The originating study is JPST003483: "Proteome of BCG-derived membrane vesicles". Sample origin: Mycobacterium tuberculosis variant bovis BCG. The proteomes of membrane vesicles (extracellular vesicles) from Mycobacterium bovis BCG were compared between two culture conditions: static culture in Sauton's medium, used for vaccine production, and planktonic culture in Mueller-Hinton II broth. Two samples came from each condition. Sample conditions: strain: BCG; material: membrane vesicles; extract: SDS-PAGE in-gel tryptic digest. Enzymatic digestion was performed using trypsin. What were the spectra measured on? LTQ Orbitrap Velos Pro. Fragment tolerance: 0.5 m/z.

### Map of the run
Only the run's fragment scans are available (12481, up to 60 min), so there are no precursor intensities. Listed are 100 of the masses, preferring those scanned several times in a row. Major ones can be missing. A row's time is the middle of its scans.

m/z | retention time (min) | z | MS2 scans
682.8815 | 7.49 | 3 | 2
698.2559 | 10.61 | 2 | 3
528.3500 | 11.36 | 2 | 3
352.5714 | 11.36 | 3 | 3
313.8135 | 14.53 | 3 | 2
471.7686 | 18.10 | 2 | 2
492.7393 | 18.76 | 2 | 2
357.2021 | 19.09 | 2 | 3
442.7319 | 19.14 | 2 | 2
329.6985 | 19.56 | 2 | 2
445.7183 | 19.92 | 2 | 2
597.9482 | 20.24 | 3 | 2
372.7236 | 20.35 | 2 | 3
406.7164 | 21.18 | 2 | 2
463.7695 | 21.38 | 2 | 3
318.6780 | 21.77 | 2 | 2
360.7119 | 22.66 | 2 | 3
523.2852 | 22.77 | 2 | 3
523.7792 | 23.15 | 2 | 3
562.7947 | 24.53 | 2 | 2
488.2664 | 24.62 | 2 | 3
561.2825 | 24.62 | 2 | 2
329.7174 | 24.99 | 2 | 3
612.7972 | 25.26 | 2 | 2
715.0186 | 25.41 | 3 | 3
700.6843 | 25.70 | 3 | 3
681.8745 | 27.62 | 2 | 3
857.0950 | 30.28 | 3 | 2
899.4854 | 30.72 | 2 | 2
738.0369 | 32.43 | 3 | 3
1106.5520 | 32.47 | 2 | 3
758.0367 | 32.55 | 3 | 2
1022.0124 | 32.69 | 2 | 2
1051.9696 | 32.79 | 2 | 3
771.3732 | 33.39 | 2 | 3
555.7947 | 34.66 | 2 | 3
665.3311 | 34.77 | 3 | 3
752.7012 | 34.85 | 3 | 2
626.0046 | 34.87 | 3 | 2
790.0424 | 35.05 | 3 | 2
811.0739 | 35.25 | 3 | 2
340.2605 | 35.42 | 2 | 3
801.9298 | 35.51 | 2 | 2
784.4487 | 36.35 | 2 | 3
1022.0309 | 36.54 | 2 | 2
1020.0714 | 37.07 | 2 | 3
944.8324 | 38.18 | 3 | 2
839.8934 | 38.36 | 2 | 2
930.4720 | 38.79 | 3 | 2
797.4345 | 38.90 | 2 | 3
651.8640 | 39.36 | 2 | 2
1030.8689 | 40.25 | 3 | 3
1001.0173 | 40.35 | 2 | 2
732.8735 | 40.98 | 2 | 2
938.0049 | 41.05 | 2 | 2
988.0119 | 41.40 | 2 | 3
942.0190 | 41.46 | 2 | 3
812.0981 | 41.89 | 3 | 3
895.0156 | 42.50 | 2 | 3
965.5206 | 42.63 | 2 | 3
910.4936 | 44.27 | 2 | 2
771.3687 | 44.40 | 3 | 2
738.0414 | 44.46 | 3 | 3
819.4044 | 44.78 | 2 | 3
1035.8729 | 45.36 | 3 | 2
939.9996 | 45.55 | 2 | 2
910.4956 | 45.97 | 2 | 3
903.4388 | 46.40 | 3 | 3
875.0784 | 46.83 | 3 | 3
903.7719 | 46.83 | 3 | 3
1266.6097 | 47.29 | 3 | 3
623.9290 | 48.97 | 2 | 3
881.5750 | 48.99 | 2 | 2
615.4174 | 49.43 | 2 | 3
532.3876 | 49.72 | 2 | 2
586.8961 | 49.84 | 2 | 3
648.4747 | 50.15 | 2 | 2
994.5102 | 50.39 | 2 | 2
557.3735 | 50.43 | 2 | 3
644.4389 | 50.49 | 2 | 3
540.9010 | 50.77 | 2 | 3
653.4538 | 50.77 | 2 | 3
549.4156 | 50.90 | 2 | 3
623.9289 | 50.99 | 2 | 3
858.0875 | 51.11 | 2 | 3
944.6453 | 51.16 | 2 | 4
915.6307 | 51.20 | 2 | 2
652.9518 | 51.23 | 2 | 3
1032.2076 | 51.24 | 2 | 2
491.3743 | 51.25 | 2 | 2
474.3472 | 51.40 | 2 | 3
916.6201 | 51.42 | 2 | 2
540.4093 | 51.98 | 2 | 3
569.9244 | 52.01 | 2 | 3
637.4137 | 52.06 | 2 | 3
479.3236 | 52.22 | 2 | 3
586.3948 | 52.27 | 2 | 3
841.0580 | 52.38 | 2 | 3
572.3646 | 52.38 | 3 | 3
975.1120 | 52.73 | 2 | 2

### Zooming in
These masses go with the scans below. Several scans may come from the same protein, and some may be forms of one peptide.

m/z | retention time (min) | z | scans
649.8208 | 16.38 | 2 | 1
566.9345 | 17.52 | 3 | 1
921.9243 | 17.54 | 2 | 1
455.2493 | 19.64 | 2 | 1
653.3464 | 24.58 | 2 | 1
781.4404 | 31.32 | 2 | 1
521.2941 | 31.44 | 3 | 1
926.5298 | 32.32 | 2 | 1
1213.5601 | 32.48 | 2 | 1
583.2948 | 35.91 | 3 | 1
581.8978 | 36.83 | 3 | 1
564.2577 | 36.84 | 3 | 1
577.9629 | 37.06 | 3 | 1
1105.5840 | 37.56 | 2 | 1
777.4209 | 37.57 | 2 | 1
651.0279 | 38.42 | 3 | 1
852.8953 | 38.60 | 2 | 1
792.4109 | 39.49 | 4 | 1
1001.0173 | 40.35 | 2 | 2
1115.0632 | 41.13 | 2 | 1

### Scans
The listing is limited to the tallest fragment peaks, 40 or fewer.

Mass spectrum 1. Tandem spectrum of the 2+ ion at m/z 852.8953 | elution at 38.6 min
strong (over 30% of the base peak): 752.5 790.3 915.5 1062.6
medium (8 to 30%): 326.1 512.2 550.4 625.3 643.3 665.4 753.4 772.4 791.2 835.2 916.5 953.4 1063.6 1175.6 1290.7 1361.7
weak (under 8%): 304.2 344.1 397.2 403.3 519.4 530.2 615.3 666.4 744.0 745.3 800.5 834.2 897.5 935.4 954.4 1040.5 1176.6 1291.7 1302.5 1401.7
Match: EAE(me)ADLFYSDFVER [45%] / E(me)AEADLFYSDFVER [45%]
The doubt is over which residue is modified.
Assignments, assuming the first: 304.2 [y2] | 326.1 [b3-H2O] | 344.1 [b3] | 397.2 [b4-H2O] | 403.3 [y3] | 512.2 [b5-H2O] | 530.2 [b5] | 550.4 [y4] | 615.3 [a6] | 625.3 [b6-H2O] | 643.3 [b6] | 665.4 [y5] | 666.4 [y5 iso1] | 744.0 [y12-H2O++] | 752.5 [y6] | 753.4 [y6 iso1] | 772.4 [b7-H2O] | 790.3 [b7] | 791.2 [b7 iso1] | 897.5 [y7-H2O] | 915.5 [y7] | 916.5 [y7 iso1] | 935.4 [b8-H2O] | 953.4 [b8] | 954.4 [b8 iso1] | 1040.5 [b9] | 1062.6 [y8] | 1063.6 [y8 iso1] | 1175.6 [y9] | 1176.6 [y9 iso1] | 1290.7 [y10] | 1291.7 [y10 iso1] | 1302.5 [b11] | 1361.7 [y11] | 1401.7 [b12]

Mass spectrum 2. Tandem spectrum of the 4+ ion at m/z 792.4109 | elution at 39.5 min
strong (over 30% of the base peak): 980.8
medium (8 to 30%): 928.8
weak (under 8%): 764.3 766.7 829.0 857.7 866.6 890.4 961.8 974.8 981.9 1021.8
Match: NIGVDALDELADRAPLLRDDAVTC(cam)GLIDR [90%]
Assignments: 890.4 [y24+++] | 928.8 [y25+++] | 980.8 [y27+++]

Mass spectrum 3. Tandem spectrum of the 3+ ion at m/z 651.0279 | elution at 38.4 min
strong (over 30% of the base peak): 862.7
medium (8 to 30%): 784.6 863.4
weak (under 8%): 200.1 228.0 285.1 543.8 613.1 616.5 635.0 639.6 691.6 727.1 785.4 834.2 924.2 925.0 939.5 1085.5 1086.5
Match: NIGVDALDELADRAPLLR [90%]
Assignments: 200.1 [a2] | 228.0 [b2] | 285.1 [b3] | 613.1 [y17+++] | 727.1 [y13++] | 784.6 [y14++] | 834.2 [y15++] | 862.7 [y16++]

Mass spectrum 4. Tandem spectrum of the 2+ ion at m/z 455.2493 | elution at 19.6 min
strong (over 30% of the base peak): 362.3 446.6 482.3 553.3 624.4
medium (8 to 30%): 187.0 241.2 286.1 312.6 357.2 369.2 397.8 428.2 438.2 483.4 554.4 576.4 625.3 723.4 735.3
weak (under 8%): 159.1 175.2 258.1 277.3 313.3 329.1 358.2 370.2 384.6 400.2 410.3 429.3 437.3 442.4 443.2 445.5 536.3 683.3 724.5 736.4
Match: DAVAAIH(cam)R [90%]
Assignments: 159.1 [a2] | 175.2 [y1] | 187.0 [b2] | 258.1 [a3] | 277.3 [y4++] | 286.1 [b3] | 312.6 [y5++] | 329.1 [a4] | 357.2 [b4] | 362.3 [y6++] | 369.2 [y2] | 370.2 [y2 iso1] | 397.8 [y7++] | 400.2 [a5] | 410.3 [b5-H2O] | 428.2 [b5] | 429.3 [b5 iso1] | 446.6 [precursor-H2O++] | 482.3 [y3] | 483.4 [y3 iso1] | 536.3 [y4-NH3] | 553.3 [y4] | 554.4 [y4 iso1] | 624.4 [y5] | 625.3 [y5 iso1] | 723.4 [y6] | 724.5 [y6 iso1] | 735.3 [b7] | 736.4 [b7 iso1]

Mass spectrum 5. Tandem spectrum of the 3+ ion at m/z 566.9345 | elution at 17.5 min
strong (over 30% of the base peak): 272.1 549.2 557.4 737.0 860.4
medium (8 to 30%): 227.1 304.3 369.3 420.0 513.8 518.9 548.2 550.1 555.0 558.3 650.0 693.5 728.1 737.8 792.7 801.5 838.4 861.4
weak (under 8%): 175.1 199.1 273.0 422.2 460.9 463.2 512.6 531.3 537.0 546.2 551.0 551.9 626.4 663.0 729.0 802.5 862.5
Match: PESSGSQTSPDEKPPR [99%]
Assignments: 175.1 [y1] | 199.1 [a2] | 227.1 [b2] | 272.1 [y2] | 369.3 [y3] | 420.0 [y7++] | 422.2 [b9-H2O++] | 463.2 [y8++] | 513.8 [y9++] | 626.4 [y5] | 650.0 [y12++] | 693.5 [y13++] | 728.1 [y14-H2O++] | 737.0 [y14++] | 801.5 [y15++] | 838.4 [y7]

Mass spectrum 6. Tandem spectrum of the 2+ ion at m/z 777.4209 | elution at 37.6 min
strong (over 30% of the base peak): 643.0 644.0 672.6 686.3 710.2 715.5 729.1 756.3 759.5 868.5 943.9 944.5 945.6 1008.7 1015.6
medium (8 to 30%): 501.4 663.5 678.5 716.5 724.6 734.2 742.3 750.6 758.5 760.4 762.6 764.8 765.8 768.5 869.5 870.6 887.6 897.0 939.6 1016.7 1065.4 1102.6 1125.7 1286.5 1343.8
Match: PLGPSSAGGDTIAAALR [99%]
Assignments: 501.4 [y5] | 644.0 [y14++] | 663.5 [y15-H2O++] | 672.6 [y15++] | 715.5 [y7] | 716.5 [y7 iso1] | 724.6 [b9] | 729.1 [y16++] | 768.5 [precursor-H2O++] | 870.6 [y9-NH3] | 887.6 [y9] | 944.5 [y10] | 945.6 [y10 iso1] | 1015.6 [y11] | 1016.7 [y11 iso1] | 1102.6 [y12] | 1286.5 [y14] | 1343.8 [y15]

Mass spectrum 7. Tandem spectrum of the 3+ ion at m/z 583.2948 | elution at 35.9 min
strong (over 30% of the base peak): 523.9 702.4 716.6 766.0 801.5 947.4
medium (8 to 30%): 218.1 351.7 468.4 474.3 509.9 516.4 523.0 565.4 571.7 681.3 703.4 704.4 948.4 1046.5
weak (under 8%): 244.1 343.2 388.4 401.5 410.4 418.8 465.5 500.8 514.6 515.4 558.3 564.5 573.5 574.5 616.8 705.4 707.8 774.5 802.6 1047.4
Match: M(ox)LDSLQDQVWQAVAK [99%]
Assignments: 218.1 [y2] | 351.7 [y6++] | 388.4 [y4] | 410.4 [b7++] | 474.3 [b8++] | 516.4 [y5] | 523.0 [y9++] | 523.9 [b9++] | 558.3 [b5-H2O] | 616.8 [b10++] | 681.3 [b11++] | 702.4 [y6] | 703.4 [y6 iso1] | 716.6 [b12++] | 766.0 [b13++] | 801.5 [b14++ or y7] | 947.4 [b8] | 948.4 [b8 iso1] | 1046.5 [b9] | 1047.4 [b9 iso1]

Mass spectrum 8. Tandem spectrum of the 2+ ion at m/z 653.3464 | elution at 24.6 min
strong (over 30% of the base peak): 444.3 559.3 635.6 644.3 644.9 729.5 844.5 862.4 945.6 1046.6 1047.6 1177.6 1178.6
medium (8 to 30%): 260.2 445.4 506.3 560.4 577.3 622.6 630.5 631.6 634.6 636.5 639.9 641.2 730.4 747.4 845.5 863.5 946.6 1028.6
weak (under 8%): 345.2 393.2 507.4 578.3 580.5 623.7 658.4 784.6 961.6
Match: KMTTDAVDVVAR [99%]
Assignments: 260.2 [b2] | 345.2 [y3] | 444.3 [y4] | 559.3 [y5] | 560.4 [y5 iso1] | 577.3 [b5] | 578.3 [b5 iso1] | 580.5 [y11-H2O++] | 644.3 [precursor-H2O++] | 658.4 [y6] | 729.5 [y7] | 730.4 [y7 iso1] | 747.4 [b7] | 844.5 [y8] | 862.4 [b8] | 863.5 [b8 iso1] | 945.6 [y9] | 946.6 [y9 iso1] | 961.6 [b9] | 1028.6 [y10-H2O] | 1046.6 [y10] | 1047.6 [y10 iso1] | 1177.6 [y11] | 1178.6 [y11 iso1]

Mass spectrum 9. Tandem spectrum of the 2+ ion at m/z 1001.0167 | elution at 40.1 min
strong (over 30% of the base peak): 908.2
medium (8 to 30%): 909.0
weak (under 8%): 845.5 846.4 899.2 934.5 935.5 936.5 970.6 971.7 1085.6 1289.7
Match: SVPPETTGFDPLTVLTGGGR [60%]
Assignments: 899.2 [y18-H2O++] | 908.2 [y18++] | 970.6 [y10] | 971.7 [y10 iso1]

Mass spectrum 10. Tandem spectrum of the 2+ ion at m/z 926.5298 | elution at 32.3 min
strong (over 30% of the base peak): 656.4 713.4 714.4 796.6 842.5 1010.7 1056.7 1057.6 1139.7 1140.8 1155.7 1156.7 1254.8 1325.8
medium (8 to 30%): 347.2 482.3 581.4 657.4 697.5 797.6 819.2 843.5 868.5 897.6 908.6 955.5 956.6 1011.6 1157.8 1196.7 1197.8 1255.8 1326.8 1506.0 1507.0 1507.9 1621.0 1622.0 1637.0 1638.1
Match: SKPTIAVVTLEGPIVN(deam)GR [95%]
Assignments: 347.2 [y3] | 581.4 [b6-NH3] | 656.4 [y6] | 657.4 [y6 iso1] | 697.5 [b7] | 713.4 [y7] | 714.4 [y7 iso1] | 796.6 [b8] | 797.6 [b8 iso1] | 819.2 [y16++] | 842.5 [y8] | 843.5 [y8 iso1] | 897.6 [b9] | 955.5 [y9] | 956.6 [y9 iso1] | 1010.7 [b10] | 1011.6 [b10 iso1] | 1056.7 [y10] | 1057.6 [y10 iso1] | 1139.7 [b11] | 1140.8 [b11 iso1] | 1155.7 [y11] | 1156.7 [y11 iso1] | 1196.7 [b12] | 1197.8 [b12 iso1] | 1254.8 [y12] | 1255.8 [y12 iso1] | 1325.8 [y13] | 1326.8 [y13 iso1] | 1506.0 [b15] | 1507.0 [b15 iso1] | 1621.0 [b16] | 1622.0 [b16 iso1] | 1637.0 [y16] | 1638.1 [y16 iso1]

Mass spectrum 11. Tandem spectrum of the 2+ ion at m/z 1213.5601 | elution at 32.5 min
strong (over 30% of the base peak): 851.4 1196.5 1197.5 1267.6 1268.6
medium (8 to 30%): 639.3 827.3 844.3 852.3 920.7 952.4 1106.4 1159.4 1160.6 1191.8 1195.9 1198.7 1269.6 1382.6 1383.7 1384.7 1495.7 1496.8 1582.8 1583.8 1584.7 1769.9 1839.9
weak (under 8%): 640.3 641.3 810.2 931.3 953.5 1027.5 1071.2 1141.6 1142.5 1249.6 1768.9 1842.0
Match: TNANADAWSIDAPFTPDQQAHR [99%]
Assignments: 639.3 [y5] | 641.3 [b7-NH3] | 827.3 [b8-NH3] | 844.3 [b8] | 851.4 [y7] | 852.3 [y7 iso1] | 920.7 [y16++] | 931.3 [b9] | 952.4 [y8] | 953.5 [y8 iso1] | 1027.5 [b10-NH3] | 1106.4 [y20++] | 1141.6 [b11-H2O] | 1159.4 [b11] | 1160.6 [b11 iso1] | 1196.5 [y10] | 1197.5 [y10 iso1] | 1249.6 [y11-H2O] | 1267.6 [y11] | 1268.6 [y11 iso1] | 1382.6 [y12] | 1383.7 [y12 iso1] | 1495.7 [y13] | 1496.8 [y13 iso1] | 1582.8 [y14] | 1583.8 [y14 iso1] | 1768.9 [y15] | 1769.9 [b17-H2O] | 1839.9 [y16]

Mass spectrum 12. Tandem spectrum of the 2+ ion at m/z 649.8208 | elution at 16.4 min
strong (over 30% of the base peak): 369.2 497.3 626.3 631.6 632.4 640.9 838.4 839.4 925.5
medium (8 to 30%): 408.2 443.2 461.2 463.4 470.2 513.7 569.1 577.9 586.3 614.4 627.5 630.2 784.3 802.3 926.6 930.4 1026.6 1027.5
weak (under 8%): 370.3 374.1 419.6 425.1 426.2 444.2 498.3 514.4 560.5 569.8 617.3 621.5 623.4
Compared with scan 5, this peptide measures about 400.15 Da lighter. Shared peaks include that scan's y3, y5, y7, y7++, y8++ and y9++.
Match: GSQTSPDEKPPR [99%]
Assignments: 369.2 [y3] | 370.3 [y3 iso1] | 374.1 [b4] | 419.6 [y7++] | 443.2 [b5-H2O] | 461.2 [b5] | 463.4 [y8++] | 497.3 [y4] | 498.3 [y4 iso1] | 513.7 [y9++] | 577.9 [y10++] | 621.5 [y11++] | 626.3 [y5] | 627.5 [y5 iso1] | 640.9 [precursor-H2O++] | 784.3 [b8-H2O] | 802.3 [b8] | 838.4 [y7] | 839.4 [y7 iso1] | 925.5 [y8] | 926.6 [y8 iso1] | 930.4 [b9] | 1026.6 [y9] | 1027.5 [b10]

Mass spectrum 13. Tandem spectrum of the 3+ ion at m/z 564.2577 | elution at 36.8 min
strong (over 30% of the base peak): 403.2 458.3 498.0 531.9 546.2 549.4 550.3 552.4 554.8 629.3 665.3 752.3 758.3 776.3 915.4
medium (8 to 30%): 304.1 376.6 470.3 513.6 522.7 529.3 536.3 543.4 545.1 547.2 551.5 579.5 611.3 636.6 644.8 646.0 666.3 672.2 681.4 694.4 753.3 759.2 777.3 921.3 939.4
Match: EAEADLFYSDFVER [99%]
Assignments: 304.1 [y2] | 403.2 [y3] | 458.3 [y7++] | 470.3 [b8++] | 513.6 [b9++] | 531.9 [y8++] | 550.3 [y4] | 551.5 [y4 iso1] | 611.3 [b6-H2O] | 629.3 [b6] | 644.8 [b11++] | 646.0 [y10++] | 665.3 [y5] | 666.3 [y5 iso1] | 681.4 [y11++] | 694.4 [b12++] | 752.3 [y6] | 753.3 [y6 iso1] | 776.3 [b7] | 777.3 [b7 iso1] | 915.4 [y7] | 921.3 [b8-H2O] | 939.4 [b8]

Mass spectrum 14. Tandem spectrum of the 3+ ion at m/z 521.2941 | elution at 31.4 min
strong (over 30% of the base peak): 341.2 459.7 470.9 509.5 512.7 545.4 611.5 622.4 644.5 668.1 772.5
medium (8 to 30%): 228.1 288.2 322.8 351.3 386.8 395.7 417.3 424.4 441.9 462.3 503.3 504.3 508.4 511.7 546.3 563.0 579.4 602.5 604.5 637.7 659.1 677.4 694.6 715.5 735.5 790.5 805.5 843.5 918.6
Match: VQLPPSPAGAVQELR [99%]
Assignments: 228.1 [b2] | 288.2 [y2] | 322.8 [y5++] | 341.2 [b3] | 351.3 [b7-H2O++] | 386.8 [y7++ or b8-H2O++] | 395.7 [b8++] | 417.3 [y3] | 424.4 [b9++] | 459.7 [b10++] | 470.9 [y9++] | 509.5 [b11++] | 545.4 [y4] | 546.3 [y4 iso1] | 563.0 [y11++] | 602.5 [y12-H2O++] | 604.5 [b6-H2O] | 611.5 [y12++] | 622.4 [b6] | 644.5 [y5] | 659.1 [y13-H2O++] | 668.1 [y13++] | 694.6 [b14++] | 715.5 [y6] | 772.5 [y7] | 790.5 [b8] | 843.5 [y8] | 918.6 [b10]

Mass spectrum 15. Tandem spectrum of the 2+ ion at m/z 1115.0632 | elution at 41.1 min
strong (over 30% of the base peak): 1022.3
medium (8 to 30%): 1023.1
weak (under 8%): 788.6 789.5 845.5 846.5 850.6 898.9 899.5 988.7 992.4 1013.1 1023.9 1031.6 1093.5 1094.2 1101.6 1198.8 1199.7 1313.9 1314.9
Match: SVPPETTGFDPLTVLTGGGRPM [90%]
Assignments: 788.6 [y8] | 789.5 [y8 iso1] | 988.7 [y10] | 1013.1 [y20-H2O++] | 1022.3 [y20++] | 1031.6 [b10] | 1198.8 [y12] | 1199.7 [y12 iso1]

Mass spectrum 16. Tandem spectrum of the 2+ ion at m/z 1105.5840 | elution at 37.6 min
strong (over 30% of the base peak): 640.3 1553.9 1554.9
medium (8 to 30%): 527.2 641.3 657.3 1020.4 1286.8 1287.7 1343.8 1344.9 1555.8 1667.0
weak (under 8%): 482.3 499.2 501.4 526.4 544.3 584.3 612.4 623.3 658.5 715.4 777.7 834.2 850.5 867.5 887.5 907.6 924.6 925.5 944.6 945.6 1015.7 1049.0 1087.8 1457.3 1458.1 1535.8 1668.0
Compared with scan 6, the neutral mass is about 656.33 Da heavier. Recurring here: scan 6's y5, y7, y9, y10, y14 and y15.
Match: (cam)-GGPQFLPLGPSSAGGDTIAAALR [50%]
Assignments: 501.4 [y5] | 527.2 [b5-NH3] | 544.3 [b5] | 640.3 [b6-NH3] | 641.3 [b6-NH3 iso1] | 657.3 [b6] | 658.5 [b6 iso1] | 715.4 [y7] | 777.7 [y17++] | 834.2 [y18++] | 850.5 [b8-NH3] | 867.5 [b8] | 887.5 [y9] | 924.6 [b9] | 944.6 [y10] | 945.6 [y10 iso1] | 1020.4 [y21++] | 1286.8 [y14] | 1287.7 [y14 iso1] | 1343.8 [y15] | 1344.9 [y15 iso1] | 1535.8 [y17-H2O] | 1553.9 [y17] | 1554.9 [y17 iso1] | 1667.0 [y18] | 1668.0 [y18 iso1]

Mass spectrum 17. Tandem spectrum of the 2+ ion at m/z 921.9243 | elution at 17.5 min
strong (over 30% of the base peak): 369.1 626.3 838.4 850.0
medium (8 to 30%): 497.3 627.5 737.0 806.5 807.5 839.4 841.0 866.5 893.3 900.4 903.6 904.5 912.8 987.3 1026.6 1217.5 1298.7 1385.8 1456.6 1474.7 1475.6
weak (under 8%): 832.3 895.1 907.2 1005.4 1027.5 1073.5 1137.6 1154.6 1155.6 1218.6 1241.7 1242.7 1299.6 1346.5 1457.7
Relative to scan 5, the neutral mass is about 144.05 Da heavier. Shared peaks include scan 5's y3, y5, y7 and y14++.
Match: GSPESSGSQTSPDEKPPR [99%]
Assignments: 369.1 [y3] | 497.3 [y4] | 626.3 [y5] | 627.5 [y5 iso1] | 737.0 [y14++] | 838.4 [y7] | 839.4 [y7 iso1] | 841.0 [y16-H2O++] | 850.0 [y16++] | 893.3 [y17++] | 900.4 [b10-H2O] | 912.8 [precursor-H2O++] | 987.3 [b11-H2O] | 1005.4 [b11] | 1026.6 [y9] | 1027.5 [y9 iso1] | 1137.6 [y10-NH3] | 1154.6 [y10] | 1155.6 [y10 iso1] | 1217.5 [b13] | 1218.6 [b13 iso1] | 1241.7 [y11] | 1298.7 [y12] | 1299.6 [y12 iso1] | 1346.5 [b14] | 1385.8 [y13] | 1456.6 [b15-H2O] | 1474.7 [b15] | 1475.6 [b15 iso1]

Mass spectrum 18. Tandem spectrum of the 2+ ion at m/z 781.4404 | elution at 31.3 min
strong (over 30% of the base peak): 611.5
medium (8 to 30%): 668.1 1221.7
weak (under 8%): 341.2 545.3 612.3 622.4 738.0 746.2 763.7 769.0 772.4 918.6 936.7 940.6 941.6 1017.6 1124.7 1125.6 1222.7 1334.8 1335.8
The same neutral mass as scan 14, at another charge and at about the same time. The peaks in common include that scan's b3, b6, b10, y4, y12++ and y13++.
Match: VQLPPSPAGAVQELR [99%]
Assignments: 341.2 [b3] | 545.3 [y4] | 611.5 [y12++] | 622.4 [b6] | 668.1 [y13++] | 918.6 [b10] | 940.6 [y9] | 941.6 [y9 iso1] | 1017.6 [b11] | 1124.7 [y11] | 1125.6 [y11 iso1] | 1221.7 [y12] | 1222.7 [y12 iso1]

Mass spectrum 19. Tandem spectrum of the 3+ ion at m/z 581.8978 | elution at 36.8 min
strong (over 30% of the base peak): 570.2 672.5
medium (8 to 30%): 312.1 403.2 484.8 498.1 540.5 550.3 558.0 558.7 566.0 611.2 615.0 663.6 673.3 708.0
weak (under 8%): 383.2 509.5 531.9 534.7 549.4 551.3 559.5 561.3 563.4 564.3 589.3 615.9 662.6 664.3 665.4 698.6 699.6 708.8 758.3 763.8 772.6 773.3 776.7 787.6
Relative to scan 13, the neutral mass is about 52.92 Da heavier. Recurring here: scan 13's y3 and y4. Shifted by that mass, divided by the ion's charge: scan 13's y7++ to 484.8, y8++ to 558.0, y10++ to 672.5, y11++ to 708.0.
Match: EAEADLFYSDFVER + an iron(III) ion in place of three protons (+52.911 Da) (site open) [90%]
Assignments: 312.1 [b3-H2O] | 383.2 [b4-H2O] | 403.2 [y3] | 484.8 [y7++] | 498.1 [b5-H2O] | 550.3 [y4] | 551.3 [y4 iso1] | 558.0 [y8++] | 611.2 [b6-H2O] | 615.0 [y9++] | 672.5 [y10++] | 708.0 [y11++] | 758.3 [b7-H2O]

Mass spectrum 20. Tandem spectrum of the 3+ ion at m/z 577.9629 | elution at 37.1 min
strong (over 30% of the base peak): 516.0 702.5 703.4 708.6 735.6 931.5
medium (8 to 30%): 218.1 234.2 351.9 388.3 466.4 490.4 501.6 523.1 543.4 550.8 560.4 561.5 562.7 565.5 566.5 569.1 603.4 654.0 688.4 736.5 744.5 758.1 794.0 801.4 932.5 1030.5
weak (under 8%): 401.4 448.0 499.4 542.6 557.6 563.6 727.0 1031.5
Against scan 7, this peptide measures about 16.00 Da lighter. The peaks in common include that scan's y2, y4, y6, y6++ and y9++. Shifted by that mass, divided by the ion's charge: that scan's b8 to 931.5, b8++ to 466.4, b9 to 1030.5, b9++ to 516.0, b12++ to 708.6.
Match: MLDSLQDQVWQAVAK [99%]
Assignments: 218.1 [y2] | 351.9 [y6++] | 388.3 [y4] | 401.4 [y7++] | 466.4 [b8++] | 499.4 [y5-NH3] | 516.0 [b9++] | 523.1 [y9++] | 560.4 [b5] | 561.5 [b5 iso1] | 688.4 [b6] | 702.5 [y6] | 703.4 [y6 iso1] | 708.6 [b12++] | 735.6 [y13-H2O++] | 744.5 [y13++] | 758.1 [b13++] | 931.5 [b8] | 932.5 [b8 iso1] | 1030.5 [b9] | 1031.5 [b9 iso1]

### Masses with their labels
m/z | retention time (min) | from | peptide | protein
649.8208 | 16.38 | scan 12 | GSQTSPDEKPPR | sppA
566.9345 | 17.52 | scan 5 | PESSGSQTSPDEKPPR | sppA
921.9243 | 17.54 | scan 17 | GSPESSGSQTSPDEKPPR | sppA
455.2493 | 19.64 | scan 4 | DAVAAIH(cam)R | sppA
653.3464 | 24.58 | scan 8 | KMTTDAVDVVAR | sppA
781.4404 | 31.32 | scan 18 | VQLPPSPAGAVQELR | sppA
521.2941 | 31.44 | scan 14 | VQLPPSPAGAVQELR | sppA
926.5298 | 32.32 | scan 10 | SKPTIAVVTLEGPIVN(deam)GR | sppA
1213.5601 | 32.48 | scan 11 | TNANADAWSIDAPFTPDQQAHR | sppA
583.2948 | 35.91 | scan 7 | M(ox)LDSLQDQVWQAVAK | sppA
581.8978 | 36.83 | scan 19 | EAEADLFYSDFVER, carrying an iron(III) ion in place of three protons (+52.911 Da) at an undetermined site | sppA
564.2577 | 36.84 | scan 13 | EAEADLFYSDFVER | sppA
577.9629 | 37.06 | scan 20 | MLDSLQDQVWQAVAK | sppA
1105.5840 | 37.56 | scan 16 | (cam)-GGPQFLPLGPSSAGGDTIAAALR (uncertain) | sppA, if the peptide is right
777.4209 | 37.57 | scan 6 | PLGPSSAGGDTIAAALR | sppA
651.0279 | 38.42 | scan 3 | NIGVDALDELADRAPLLR | sppA
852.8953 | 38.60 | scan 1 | EAE(me)ADLFYSDFVER (site uncertain) | sppA
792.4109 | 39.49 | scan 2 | NIGVDALDELADRAPLLRDDAVTC(cam)GLIDR | sppA
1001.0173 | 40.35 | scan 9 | SVPPETTGFDPLTVLTGGGR (uncertain) | sppA, if the peptide is right
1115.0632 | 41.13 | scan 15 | SVPPETTGFDPLTVLTGGGRPM | sppA

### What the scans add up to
- Scans 1, 2, 3, 4, 5, 6, 7, 8, 10, 11, 12, 13, 14, 15, 17, 18, 19 and 20: 14 peptides of Possible protease IV SppA (Endopeptidase IV) (Signal peptide peptidase) (sppA, P95072). These scans cover residues 64-85, 89-96, 110-124, 220-234, 237-265, 285-302, 328-345, 352-368, 468-503 and 509-520 of its 623 residues. Scans 9 and 16 may belong here too.